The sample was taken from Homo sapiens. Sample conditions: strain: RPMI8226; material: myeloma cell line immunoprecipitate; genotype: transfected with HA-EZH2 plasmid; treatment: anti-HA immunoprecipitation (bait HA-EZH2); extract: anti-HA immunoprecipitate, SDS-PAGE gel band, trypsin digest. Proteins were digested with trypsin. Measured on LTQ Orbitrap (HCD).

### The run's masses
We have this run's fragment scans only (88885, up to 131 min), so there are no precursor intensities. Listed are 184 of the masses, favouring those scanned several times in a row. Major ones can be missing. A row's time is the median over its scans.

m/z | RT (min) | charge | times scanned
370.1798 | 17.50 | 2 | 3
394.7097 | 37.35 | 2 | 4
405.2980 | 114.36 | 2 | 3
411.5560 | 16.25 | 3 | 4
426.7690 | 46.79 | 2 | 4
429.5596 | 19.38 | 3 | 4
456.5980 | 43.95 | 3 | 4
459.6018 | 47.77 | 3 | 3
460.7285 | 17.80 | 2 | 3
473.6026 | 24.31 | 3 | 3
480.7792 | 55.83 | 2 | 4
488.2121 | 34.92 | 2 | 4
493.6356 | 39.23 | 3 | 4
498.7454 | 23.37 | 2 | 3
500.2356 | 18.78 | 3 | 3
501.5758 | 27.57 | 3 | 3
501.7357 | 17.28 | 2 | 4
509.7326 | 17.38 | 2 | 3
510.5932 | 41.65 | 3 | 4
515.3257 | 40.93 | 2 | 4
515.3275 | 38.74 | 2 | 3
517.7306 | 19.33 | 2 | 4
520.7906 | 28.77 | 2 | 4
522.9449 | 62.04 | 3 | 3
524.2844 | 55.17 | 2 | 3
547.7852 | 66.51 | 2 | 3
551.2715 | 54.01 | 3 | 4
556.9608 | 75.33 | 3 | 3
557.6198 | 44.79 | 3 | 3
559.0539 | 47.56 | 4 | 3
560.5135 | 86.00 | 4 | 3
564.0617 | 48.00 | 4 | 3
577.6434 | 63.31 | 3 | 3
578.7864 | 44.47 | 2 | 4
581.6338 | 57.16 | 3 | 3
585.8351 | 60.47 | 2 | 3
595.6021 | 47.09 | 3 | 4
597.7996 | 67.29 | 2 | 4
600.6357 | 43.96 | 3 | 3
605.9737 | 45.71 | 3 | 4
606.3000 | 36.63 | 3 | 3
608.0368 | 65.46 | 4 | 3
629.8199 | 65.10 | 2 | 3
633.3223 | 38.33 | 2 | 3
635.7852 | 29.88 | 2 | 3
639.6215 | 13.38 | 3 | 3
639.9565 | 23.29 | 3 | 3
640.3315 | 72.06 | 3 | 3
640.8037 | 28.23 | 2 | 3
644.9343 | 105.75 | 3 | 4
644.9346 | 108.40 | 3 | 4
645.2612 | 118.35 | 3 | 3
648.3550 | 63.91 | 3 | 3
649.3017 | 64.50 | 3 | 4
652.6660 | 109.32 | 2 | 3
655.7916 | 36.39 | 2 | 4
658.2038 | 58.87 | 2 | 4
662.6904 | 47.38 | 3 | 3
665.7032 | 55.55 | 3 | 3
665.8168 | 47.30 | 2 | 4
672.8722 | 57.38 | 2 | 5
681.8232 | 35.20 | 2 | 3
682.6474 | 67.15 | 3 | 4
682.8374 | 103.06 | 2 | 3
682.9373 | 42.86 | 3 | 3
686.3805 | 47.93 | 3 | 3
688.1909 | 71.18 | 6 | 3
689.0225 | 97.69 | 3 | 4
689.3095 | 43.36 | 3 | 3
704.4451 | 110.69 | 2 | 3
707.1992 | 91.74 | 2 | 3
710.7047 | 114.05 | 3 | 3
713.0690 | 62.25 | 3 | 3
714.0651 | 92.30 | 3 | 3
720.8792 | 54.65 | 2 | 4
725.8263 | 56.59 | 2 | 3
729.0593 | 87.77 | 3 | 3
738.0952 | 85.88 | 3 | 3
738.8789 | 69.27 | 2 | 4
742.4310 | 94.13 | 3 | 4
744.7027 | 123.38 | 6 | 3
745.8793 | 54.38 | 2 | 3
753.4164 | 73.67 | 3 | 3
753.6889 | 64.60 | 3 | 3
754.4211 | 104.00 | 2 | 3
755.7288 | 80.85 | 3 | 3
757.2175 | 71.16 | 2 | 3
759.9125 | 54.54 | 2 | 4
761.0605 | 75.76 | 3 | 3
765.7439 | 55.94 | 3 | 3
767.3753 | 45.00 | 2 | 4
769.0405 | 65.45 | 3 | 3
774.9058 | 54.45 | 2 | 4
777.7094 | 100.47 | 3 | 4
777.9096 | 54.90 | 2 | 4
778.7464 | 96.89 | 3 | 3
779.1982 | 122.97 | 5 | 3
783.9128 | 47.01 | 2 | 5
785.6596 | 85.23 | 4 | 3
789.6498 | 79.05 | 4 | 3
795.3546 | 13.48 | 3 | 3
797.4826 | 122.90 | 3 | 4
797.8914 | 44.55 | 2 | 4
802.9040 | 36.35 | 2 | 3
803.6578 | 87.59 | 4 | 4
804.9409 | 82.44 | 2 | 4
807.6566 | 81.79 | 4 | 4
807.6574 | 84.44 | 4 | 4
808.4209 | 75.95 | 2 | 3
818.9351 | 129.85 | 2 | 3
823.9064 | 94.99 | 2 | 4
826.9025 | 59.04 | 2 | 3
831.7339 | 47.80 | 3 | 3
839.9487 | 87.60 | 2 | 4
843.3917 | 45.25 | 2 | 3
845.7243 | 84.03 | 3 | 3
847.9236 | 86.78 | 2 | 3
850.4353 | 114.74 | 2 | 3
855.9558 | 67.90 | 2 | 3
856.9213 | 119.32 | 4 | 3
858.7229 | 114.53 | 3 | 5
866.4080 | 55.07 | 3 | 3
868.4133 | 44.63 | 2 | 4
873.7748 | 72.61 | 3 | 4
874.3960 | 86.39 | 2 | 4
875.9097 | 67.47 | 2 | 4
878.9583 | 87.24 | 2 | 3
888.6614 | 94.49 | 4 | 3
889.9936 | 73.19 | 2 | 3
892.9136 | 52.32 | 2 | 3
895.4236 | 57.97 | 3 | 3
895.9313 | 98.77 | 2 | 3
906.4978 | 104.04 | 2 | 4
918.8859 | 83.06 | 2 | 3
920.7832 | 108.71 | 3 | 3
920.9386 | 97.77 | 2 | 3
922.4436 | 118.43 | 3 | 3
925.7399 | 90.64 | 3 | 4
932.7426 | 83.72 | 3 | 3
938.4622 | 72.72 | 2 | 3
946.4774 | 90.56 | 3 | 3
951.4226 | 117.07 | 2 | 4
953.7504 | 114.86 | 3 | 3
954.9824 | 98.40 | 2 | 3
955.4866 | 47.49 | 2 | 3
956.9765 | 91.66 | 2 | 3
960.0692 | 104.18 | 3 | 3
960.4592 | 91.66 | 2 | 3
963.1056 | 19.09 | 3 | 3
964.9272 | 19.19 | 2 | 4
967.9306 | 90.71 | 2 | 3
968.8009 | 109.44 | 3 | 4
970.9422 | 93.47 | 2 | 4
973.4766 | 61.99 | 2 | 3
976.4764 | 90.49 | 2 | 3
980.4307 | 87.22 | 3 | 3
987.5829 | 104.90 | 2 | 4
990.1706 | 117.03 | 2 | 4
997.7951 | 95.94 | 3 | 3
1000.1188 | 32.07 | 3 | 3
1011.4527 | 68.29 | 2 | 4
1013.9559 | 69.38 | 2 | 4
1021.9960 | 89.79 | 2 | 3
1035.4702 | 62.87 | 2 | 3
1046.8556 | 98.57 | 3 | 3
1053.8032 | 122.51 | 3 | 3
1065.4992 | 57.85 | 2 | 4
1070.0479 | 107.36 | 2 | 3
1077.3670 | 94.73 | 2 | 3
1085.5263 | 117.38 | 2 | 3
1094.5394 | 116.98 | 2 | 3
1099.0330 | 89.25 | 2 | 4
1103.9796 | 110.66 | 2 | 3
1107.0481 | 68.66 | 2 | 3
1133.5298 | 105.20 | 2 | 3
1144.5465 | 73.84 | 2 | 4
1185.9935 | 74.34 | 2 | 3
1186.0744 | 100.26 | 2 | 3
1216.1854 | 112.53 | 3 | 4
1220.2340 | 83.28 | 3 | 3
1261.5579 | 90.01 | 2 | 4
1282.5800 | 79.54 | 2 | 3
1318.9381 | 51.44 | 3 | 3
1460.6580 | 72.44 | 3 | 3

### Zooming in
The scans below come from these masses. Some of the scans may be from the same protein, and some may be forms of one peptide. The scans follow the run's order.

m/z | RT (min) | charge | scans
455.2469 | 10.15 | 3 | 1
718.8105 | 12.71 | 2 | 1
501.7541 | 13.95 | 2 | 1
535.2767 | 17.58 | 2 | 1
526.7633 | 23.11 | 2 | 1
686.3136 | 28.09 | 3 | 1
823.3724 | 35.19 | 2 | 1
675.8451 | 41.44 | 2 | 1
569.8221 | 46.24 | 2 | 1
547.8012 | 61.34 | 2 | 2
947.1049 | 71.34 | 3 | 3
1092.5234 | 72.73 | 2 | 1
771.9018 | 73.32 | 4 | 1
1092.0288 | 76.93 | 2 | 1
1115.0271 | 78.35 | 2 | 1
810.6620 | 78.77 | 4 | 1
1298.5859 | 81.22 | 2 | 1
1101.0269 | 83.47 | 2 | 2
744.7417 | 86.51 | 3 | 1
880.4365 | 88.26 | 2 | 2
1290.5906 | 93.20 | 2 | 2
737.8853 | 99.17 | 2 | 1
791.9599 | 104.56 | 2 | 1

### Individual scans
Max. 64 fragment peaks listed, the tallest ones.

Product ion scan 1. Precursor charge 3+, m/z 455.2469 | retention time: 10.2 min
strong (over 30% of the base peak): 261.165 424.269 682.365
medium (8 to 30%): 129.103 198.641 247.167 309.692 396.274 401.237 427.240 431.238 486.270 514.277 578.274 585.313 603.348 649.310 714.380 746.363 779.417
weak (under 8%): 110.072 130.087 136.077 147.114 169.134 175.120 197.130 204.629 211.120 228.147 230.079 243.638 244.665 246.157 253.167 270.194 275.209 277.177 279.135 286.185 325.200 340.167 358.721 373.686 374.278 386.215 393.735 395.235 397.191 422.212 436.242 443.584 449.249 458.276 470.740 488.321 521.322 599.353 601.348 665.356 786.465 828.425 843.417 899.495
What it could be: {"ARPVPPPAM(+15.99)NAAR": "almost certain, 99%"}
Identified fragments: 175.120 y1 | 246.157 y2 | 431.238 y4 | 578.274 y5 | 649.310 y6 | 746.363 y7 | 373.686 y7^2+ | 843.417 y8 | 422.212 y8^2+ | 470.740 y9^2+ | 228.147 b2 | 325.200 b3 | 424.269 b4 | 521.322 b5 | 261.165 b5^2+ | 309.692 b6^2+ | 786.465 b8 | 393.735 b8^2+ | 514.277 y5-64 | 585.313 y6-64 | 779.417 y8-64 | 211.120 b2-17 | 601.348 b6-17 | 396.274 a4 | 449.249 p-18^3+ | 682.365 p^2+ | 169.134 internal-PV-28 | 197.130 internal-PV

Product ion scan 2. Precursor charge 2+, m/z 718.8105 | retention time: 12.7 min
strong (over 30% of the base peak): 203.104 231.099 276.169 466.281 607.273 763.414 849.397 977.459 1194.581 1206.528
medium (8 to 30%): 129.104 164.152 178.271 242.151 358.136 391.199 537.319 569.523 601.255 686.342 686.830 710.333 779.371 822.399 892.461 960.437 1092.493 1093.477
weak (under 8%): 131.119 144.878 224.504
What it could be: {"TENDQEISEDTR": "almost certain, 99%"}
Identified fragments: 276.169 y2 | 391.199 y3 | 607.273 y5 | 849.397 y7 | 977.459 y8 | 1092.493 y9 | 1206.528 y10 | 231.099 b2 | 960.437 y8-17 | 203.104 a2 | 358.136 internal-NDQ

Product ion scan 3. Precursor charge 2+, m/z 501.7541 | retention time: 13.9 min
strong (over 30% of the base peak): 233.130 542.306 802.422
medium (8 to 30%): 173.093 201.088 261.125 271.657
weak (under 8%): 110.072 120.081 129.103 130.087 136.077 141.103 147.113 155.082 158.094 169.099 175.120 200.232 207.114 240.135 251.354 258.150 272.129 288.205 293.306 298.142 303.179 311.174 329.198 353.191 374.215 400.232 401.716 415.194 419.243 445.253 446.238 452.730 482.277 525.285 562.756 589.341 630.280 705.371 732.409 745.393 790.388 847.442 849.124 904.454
What it could be: {"AEPYPAAAGR": "almost certain, 99%"}
Identified fragments: 175.120 y1 | 303.179 y3 | 374.215 y4 | 445.253 y5 | 542.306 y6 | 271.657 y6^2+ | 705.371 y7 | 353.191 y7^2+ | 802.422 y8 | 401.716 y8^2+ | 201.088 b2 | 298.142 b3 | 158.094 y1-17 | 525.285 y6-17 | 173.093 a2 | 141.103 internal-PA-28 | 169.099 internal-PA | 233.130 internal-PY-28 | 240.135 internal-PAA | 261.125 internal-PY | 311.174 internal-PAAA | 136.077 immonium Y

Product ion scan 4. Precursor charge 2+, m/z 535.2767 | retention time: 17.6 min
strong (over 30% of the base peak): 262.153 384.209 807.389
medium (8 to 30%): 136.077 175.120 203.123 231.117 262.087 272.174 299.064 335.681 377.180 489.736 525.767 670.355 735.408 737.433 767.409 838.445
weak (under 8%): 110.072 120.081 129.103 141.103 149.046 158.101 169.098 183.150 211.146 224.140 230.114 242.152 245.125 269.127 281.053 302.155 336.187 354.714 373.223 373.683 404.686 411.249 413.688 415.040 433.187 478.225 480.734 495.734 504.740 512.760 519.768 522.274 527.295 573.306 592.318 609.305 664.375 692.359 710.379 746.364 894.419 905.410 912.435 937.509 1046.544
What it could be: {"MVAPPAEPTR as its M+1 isotope": "highly likely, 85%", "none of these": "less likely, 15%"}
Identified fragments: 175.120 y1 | 373.223 y3 | 573.306 y5 | 670.355 y6 | 335.681 y6^2+ | 767.409 y7 | 384.209 y7^2+ | 838.445 y8 | 937.509 y9 | 231.117 b2 | 302.155 b3 | 203.123 a2

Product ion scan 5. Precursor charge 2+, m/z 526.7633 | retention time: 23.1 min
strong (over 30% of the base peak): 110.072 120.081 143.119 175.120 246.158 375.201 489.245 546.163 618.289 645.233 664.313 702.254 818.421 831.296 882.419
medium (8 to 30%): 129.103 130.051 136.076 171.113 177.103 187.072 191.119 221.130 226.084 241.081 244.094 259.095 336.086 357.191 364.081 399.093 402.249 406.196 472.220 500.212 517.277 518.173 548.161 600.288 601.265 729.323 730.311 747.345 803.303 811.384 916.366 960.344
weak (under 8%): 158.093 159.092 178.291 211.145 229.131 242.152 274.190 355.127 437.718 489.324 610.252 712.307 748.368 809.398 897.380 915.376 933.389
What it could be: {"AVAFM(+15.99)DQVR": "almost certain, 99%"}
Identified fragments: 175.120 y1 | 274.190 y2 | 402.249 y3 | 517.277 y4 | 664.313 y5 | 811.384 y6 | 406.196 y6^2+ | 882.419 y7 | 171.113 b2 | 242.152 b3 | 158.093 y1-17 | 818.421 y7-64 | 143.119 a2 | 120.081 immonium F

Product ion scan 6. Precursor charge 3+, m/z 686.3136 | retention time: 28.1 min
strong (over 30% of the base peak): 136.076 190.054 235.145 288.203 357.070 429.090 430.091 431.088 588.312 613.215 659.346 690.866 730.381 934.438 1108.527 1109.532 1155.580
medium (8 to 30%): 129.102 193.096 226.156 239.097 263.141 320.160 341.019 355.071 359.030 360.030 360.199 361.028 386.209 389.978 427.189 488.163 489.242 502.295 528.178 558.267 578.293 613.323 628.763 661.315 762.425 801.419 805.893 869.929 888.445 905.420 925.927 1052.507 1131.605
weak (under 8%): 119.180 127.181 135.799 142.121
What it could be: {"(+42.01)-M(+15.99)EENDPKPGEAAAAVEGQR": "almost certain, 99%"}
Identified fragments: 360.199 y3 | 489.242 y4 | 588.312 y5 | 659.346 y6 | 730.381 y7 | 801.419 y8 | 1155.580 y12 | 578.293 y12^2+ | 690.866 y14^2+ | 869.929 y17^2+ | 934.438 y18^2+ | 190.054 b1 | 628.763 b11^2+ | 925.927 y18-17^2+ | 613.215 b5-64 | 488.163 internal-EEND

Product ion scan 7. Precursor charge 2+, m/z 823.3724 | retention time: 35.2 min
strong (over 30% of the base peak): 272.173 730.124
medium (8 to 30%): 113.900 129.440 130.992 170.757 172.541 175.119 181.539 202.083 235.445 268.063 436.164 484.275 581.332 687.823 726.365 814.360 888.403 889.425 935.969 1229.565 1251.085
What it could be: {"NSASGPGWYGANPDPR": "highly likely, 90%"}
Identified fragments: 175.119 y1 | 272.173 y2 | 726.365 y7 | 889.425 y8 | 1229.565 y11 | 202.083 b2 | 814.360 p-18^2+

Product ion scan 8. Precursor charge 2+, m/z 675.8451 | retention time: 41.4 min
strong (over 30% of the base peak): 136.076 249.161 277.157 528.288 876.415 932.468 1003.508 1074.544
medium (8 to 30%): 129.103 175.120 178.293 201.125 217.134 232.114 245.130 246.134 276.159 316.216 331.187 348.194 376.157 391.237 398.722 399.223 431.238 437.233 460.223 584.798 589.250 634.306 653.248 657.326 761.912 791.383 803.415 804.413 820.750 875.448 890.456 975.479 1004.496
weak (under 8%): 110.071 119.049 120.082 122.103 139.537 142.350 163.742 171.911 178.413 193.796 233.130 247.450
What it could be: {"LYAAGAGLC(+57.02)VAER": "almost certain, 99%"}
Identified fragments: 175.120 y1 | 634.306 y5 | 804.413 y7 | 875.448 y8 | 932.468 y9 | 1003.508 y10 | 1074.544 y11 | 277.157 b2 | 348.194 b3 | 249.161 a2 | 136.076 immonium Y

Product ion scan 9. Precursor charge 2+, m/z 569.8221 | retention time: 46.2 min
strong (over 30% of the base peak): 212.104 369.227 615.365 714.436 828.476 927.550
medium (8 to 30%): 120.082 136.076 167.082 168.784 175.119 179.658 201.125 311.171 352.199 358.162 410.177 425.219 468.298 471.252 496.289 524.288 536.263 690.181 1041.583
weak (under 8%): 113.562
What it could be: {"PNVNVFVPPR": "almost certain, 99%"}
Identified fragments: 175.119 y1 | 369.227 y3 | 468.298 y4 | 615.365 y5 | 714.436 y6 | 828.476 y7 | 927.550 y8 | 1041.583 y9 | 212.104 b2 | 311.171 b3 | 425.219 b4 | 524.288 b5 | 352.199 y3-17 | 496.289 a5 | 120.082 immonium F

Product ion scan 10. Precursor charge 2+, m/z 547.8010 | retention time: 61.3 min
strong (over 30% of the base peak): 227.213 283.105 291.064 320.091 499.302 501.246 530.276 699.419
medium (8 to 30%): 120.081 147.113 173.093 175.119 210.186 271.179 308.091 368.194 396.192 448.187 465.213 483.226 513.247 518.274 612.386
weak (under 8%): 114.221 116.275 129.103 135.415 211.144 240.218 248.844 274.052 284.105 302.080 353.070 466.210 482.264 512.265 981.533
What it could be: {"(-17.03)-QGNLSLPLNR": "almost certain, 99%"}
Identified fragments: 175.119 y1 | 499.302 y4 | 612.386 y5 | 699.419 y6 | 283.105 b3 | 396.192 b4 | 483.226 b5 | 465.213 b5-18 | 368.194 a4 | 211.144 internal-LP

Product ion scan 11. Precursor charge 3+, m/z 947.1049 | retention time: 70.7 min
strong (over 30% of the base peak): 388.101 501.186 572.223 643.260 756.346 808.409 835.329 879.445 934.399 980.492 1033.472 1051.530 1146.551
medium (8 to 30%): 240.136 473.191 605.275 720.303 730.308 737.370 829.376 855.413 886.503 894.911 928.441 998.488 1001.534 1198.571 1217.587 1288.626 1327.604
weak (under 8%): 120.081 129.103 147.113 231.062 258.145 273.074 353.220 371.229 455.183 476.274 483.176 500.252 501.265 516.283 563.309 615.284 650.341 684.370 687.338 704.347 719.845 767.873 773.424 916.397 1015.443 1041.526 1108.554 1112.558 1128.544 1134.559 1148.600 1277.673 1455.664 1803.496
What it could be: {"EKLC(+57.02)YVALDFEQEMAMAASSSSLEK as its M+2 isotope": "more likely than not, 75%", "EKLC(+57.02)YVALDFEQ(+0.98)EMAMAASSSSLEK as its M+1 isotope": "less likely, 15%"}
Identified fragments under the best match: 147.113 y1 | 476.274 y4 | 563.309 y5 | 650.341 y6 | 737.370 y7 | 808.409 y8 | 879.445 y9 | 258.145 b2 | 371.229 b3 | 129.103 y1-18 | 240.136 b2-18 | 353.220 b3-18 | 120.081 immonium F

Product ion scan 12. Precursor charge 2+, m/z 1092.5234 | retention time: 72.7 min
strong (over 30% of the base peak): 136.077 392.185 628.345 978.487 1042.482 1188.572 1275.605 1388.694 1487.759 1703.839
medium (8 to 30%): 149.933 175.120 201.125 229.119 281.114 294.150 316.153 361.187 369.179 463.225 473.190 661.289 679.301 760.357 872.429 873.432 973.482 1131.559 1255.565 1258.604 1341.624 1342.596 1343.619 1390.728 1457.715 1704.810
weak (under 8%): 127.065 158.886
What it could be: {"DLYAN(-17.03)TVLSGGSTMYPGIADR": "about even, 40%", "none of these": "about even, 60%"}
Identified fragments: 175.120 y1 | 361.187 y3 | 628.345 y6 | 229.119 b2 | 392.185 b3 | 463.225 b4 | 661.289 b6 | 760.357 b7 | 873.432 b8 | 1703.839 y17-18 | 1704.810 y17-17 | 201.125 a2 | 369.179 internal-AN(-17.03)TV | 136.077 immonium Y

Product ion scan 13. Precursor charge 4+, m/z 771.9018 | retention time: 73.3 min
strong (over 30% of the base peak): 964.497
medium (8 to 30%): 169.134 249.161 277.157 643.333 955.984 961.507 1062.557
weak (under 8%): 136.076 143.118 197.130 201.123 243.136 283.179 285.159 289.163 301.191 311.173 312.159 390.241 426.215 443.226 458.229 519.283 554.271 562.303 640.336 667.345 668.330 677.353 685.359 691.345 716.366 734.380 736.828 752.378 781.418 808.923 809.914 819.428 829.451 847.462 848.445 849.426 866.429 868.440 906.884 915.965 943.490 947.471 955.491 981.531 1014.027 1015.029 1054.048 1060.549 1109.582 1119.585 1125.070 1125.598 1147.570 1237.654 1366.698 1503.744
What it could be: {"LYLEGTGINPVPVDLHEQQLSLNQHNR": "almost certain, 99%"}
Identified fragments: 289.163 y2 | 426.215 y3 | 554.271 y4 | 668.330 y5 | 781.418 y6 | 868.440 y7 | 981.531 y8 | 1109.582 y9 | 1237.654 y10 | 1366.698 y11 | 1503.744 y12 | 752.378 y12^2+ | 808.923 y13^2+ | 866.429 y14^2+ | 915.965 y15^2+ | 964.497 y16^2+ | 643.333 y16^3+ | 1014.027 y17^2+ | 1062.557 y18^2+ | 1119.585 y19^2+ | 277.157 b2 | 390.241 b3 | 519.283 b4 | 677.353 b6 | 734.380 b7 | 847.462 b8 | 961.507 b9 | 955.491 y16-18^2+ | 955.984 y16-17^2+ | 1054.048 y18-17^2+ | 716.366 b7-18 | 829.451 b8-18 | 943.490 b9-18 | 249.161 a2 | 169.134 internal-PV-28 | 197.130 internal-PV | 201.123 internal-LS | 243.136 internal-LE | 285.159 internal-GIN | 311.173 internal-NPV | 312.159 internal-PVD | 443.226 internal-SLNQ | 562.303 internal-PVDLH | 691.345 internal-PVDLHE | 136.076 immonium Y

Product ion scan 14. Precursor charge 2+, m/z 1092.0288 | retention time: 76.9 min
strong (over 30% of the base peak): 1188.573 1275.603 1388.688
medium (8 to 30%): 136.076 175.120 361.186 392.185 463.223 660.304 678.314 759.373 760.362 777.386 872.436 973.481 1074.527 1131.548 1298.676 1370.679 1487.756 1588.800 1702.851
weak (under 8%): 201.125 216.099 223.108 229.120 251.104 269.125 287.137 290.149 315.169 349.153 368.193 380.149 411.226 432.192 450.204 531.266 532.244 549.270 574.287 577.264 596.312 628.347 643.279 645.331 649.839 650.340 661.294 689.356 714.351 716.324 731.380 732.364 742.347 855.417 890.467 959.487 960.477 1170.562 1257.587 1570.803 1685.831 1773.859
What it could be: unidentified

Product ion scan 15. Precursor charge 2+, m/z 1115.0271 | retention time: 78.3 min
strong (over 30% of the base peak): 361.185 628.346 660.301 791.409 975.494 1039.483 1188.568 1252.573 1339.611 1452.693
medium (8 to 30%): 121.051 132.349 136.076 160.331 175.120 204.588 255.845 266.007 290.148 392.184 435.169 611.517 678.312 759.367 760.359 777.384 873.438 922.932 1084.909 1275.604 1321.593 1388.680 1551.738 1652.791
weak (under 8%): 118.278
What it could be: {"DLYANTVLSGGS(+27.99)TMYPGIADR": "about even, 60%", "DLYANTVLSGGST(+27.99)MYPGIADR": "less likely, 25%", "none of these": "less likely, 15%"}
Identified fragments under the best match: 175.120 y1 | 290.148 y2 | 361.185 y3 | 628.346 y6 | 791.409 y7 | 1252.573 y12 | 1339.611 y13 | 1452.693 y14 | 1551.738 y15 | 1652.791 y16 | 392.184 b3 | 678.312 b6 | 777.384 b7 | 1321.593 y13-18 | 660.301 b6-18 | 759.367 b7-18 | 760.359 b7-17 | 873.438 b8-17 | 1188.568 b12-18 | 136.076 immonium Y

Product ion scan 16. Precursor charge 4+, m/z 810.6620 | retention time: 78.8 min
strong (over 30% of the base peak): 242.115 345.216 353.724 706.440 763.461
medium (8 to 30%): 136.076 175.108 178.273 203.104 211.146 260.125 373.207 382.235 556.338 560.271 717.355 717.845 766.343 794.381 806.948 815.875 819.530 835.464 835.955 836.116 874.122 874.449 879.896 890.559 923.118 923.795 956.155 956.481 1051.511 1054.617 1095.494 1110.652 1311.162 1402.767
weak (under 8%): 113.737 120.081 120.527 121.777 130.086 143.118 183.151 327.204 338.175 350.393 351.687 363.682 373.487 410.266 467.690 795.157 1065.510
What it could be: {"TTGIVM(+15.99)DS(+27.99)GDGVTHIVPIYEGYALPHAILR": "less likely, 25%", "TTGIVM(+15.99)DSGDGVT(+27.99)HIVPIYEGYALPHAILR": "less likely, 10%", "none of these": "more likely than not, 65%"}
Identified fragments under the best match: 706.440 y6 | 353.724 y6^2+ | 819.530 y7 | 410.266 y7^2+ | 890.559 y8 | 1110.652 y10 | 1402.767 y12 | 806.948 y14^2+ | 836.116 y23^3+ | 1311.162 y24^2+ | 874.449 y24^3+ | 956.481 y26^3+ | 203.104 b2 | 260.125 b3 | 373.207 b4 | 1065.510 b20^2+ | 242.115 b3-18 | 175.108 a2 | 345.216 a4 | 183.151 internal-PI-28 | 211.146 internal-PI | 560.271 internal-PIYEG | 136.076 immonium Y

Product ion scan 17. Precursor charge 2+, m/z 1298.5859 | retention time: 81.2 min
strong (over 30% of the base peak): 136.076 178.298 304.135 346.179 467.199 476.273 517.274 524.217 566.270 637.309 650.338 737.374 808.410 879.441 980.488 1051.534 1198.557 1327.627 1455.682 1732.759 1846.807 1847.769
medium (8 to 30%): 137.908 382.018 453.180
What it could be: {"LC(+57.02)YVALDFEQEM(+15.99)AMAASSSSLEK": "about even, 45%", "LC(+57.02)YVALDFEQEMAM(+15.99)AASSSSLEK": "less likely, 15%", "none of these": "about even, 40%"}
Identified fragments under the best match: 476.273 y4 | 650.338 y6 | 737.374 y7 | 808.410 y8 | 879.441 y9 | 136.076 immonium Y

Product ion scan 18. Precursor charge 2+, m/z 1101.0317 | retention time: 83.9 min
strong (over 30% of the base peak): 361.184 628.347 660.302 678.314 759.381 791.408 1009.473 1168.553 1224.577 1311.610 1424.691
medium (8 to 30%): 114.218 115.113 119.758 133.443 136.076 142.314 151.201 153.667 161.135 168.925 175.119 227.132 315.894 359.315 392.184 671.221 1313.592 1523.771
What it could be: {"DLYANTVLSGGSTMYPGIADR": "highly likely, 90%"}
Identified fragments: 175.119 y1 | 361.184 y3 | 628.347 y6 | 791.408 y7 | 1224.577 y12 | 1311.610 y13 | 1424.691 y14 | 1523.771 y15 | 392.184 b3 | 678.314 b6 | 660.302 b6-18 | 759.381 b7-18 | 136.076 immonium Y

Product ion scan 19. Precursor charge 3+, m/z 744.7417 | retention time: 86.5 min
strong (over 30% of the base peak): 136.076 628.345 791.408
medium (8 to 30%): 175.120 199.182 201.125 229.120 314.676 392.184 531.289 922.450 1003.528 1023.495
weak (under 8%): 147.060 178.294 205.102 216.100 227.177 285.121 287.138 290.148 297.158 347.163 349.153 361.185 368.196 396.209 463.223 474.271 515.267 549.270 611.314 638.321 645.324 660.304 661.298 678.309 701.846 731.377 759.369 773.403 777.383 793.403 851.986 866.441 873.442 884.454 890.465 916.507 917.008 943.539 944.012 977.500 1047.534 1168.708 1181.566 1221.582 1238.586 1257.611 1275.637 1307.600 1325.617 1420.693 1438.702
What it could be: {"LIC(+71.04)EATNFTPKPITVSWLK": "less likely, 30%", "none of these": "more likely than not, 70%"}
Identified fragments: 1168.708 y10 | 851.986 y15^2+ | 916.507 y16^2+ | 1003.528 y17^2+ | 227.177 b2 | 199.182 a2 | 917.008 y16^2+ isotope

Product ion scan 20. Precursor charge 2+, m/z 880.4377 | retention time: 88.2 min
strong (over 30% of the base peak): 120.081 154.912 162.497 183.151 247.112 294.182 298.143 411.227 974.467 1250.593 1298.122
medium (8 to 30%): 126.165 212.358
What it could be: {"(+27.99)-TPALVFEHVNNTDFK": "less likely, 35%", "none of these": "more likely than not, 65%"}
Identified fragments: 294.182 y2 | 974.467 y8 | 298.143 b3 | 411.227 b4 | 1250.593 b11 | 120.081 immonium F

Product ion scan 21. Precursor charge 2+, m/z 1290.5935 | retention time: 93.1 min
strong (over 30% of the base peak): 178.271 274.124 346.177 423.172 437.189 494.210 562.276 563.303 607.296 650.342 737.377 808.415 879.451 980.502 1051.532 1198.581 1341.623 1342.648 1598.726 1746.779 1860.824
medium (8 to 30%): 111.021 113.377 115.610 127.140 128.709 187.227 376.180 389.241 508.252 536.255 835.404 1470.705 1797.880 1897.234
What it could be: {"LC(+57.02)YVALDFEQEMAMAASSSSLEK": "highly likely, 90%"}
Identified fragments: 389.241 y3 | 563.303 y5 | 650.342 y6 | 737.377 y7 | 808.415 y8 | 879.451 y9 | 1341.623 y13 | 1598.726 y15 | 1860.824 y17 | 274.124 b2 | 437.189 b3 | 536.255 b4 | 607.296 b5 | 835.404 b7 | 423.172 internal-C(+57.02)YV | 494.210 internal-C(+57.02)YVA

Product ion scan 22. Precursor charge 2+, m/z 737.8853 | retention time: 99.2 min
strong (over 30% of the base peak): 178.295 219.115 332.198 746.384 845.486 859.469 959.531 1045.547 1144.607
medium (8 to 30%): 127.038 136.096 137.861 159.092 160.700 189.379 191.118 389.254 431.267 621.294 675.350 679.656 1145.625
What it could be: unknown
A peptide near this m/z would explain some peaks: AFIVWLANGDTLR, charge 2, m/z 738.40; its peaks: 219.115 b2 | 332.198 b3 | 389.254 y3 | 431.267 b4 | 746.384 y7 | 859.469 y8 | 1045.547 y9 | 1144.607 y10

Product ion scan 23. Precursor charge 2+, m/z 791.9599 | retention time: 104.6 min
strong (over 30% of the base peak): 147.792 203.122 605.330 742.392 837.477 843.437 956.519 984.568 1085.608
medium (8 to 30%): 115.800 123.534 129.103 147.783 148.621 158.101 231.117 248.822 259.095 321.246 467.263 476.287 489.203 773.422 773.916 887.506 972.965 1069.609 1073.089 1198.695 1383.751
What it could be: none found

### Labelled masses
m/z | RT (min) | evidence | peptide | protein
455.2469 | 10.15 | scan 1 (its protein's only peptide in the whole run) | ARPVPPPAM(+15.99)NAAR | PRPSAP1 (rests on one peptide)
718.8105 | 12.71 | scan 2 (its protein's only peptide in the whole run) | TENDQEISEDTR | ZNF3 (rests on one peptide)
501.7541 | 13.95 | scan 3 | AEPYPAAAGR | NR2F6
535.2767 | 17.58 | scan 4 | MVAPPAEPTR as its M+1 isotope | LDB1 (or a close relative)
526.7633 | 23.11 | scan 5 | AVAFM(+15.99)DQVR | NR2F6
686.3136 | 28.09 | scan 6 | (+42.01)-M(+15.99)EENDPKPGEAAAAVEGQR | EN2
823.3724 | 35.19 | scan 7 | NSASGPGWYGANPDPR | NKX2-1
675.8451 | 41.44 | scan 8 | LYAAGAGLC(+57.02)VAER | NFKBIB
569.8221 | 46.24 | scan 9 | PNVNVFVPPR | -
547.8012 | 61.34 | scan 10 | (-17.03)-QGNLSLPLNR | NADK2
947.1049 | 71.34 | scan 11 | EKLC(+57.02)YVALDFEQEMAMAASSSSLEK as its M+2 isotope (uncertain) | POTEI
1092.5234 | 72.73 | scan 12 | DLYAN(-17.03)TVLSGGSTMYPGIADR (only a guess) | ACTBL2, if the peptide is right
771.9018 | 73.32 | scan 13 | LYLEGTGINPVPVDLHEQQLSLNQHNR | NADK2
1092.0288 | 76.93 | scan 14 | unknown | -
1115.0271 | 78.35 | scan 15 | DLYANTVLSGGS(+27.99)TMYPGIADR (site uncertain) | ACTBL2
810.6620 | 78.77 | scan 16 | TTGIVM(+15.99)DS(+27.99)GDGVTHIVPIYEGYALPHAILR (only a guess) | ACTBL2, if the peptide is right
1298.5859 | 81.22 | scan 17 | LC(+57.02)YVALDFEQEM(+15.99)AMAASSSSLEK (only a guess) | POTEI, if the peptide is right
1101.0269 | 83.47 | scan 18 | DLYANTVLSGGSTMYPGIADR | ACTBL2
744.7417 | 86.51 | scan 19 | LIC(+71.04)EATNFTPKPITVSWLK (only a guess) | -
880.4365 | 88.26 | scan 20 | (+27.99)-TPALVFEHVNNTDFK (only a guess) | CSNK2A1 (or a close relative), if the peptide is right
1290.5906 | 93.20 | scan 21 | LC(+57.02)YVALDFEQEMAMAASSSSLEK | POTEI
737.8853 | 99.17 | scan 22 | unknown | -
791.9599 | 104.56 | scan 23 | unknown | -

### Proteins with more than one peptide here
- Scans 3 and 5: 2 peptides of Nuclear receptor subfamily 2 group F member 6 (NR2F6, P10588). These scans cover residues 176-185 and 275-283 of its 404 residues.
- Scans 10 and 13: 2 peptides of NAD kinase 2, mitochondrial (NADK2, Q4G0N4). These scans cover residues 224-250 and 341-350 of its 442 residues.
- Scans 11 and 21: 2 peptides of POTE ankyrin domain family member I (POTEI, P0CG38). These scans cover residues 914-938 of its 1075 residues. Scan 17 may belong here too.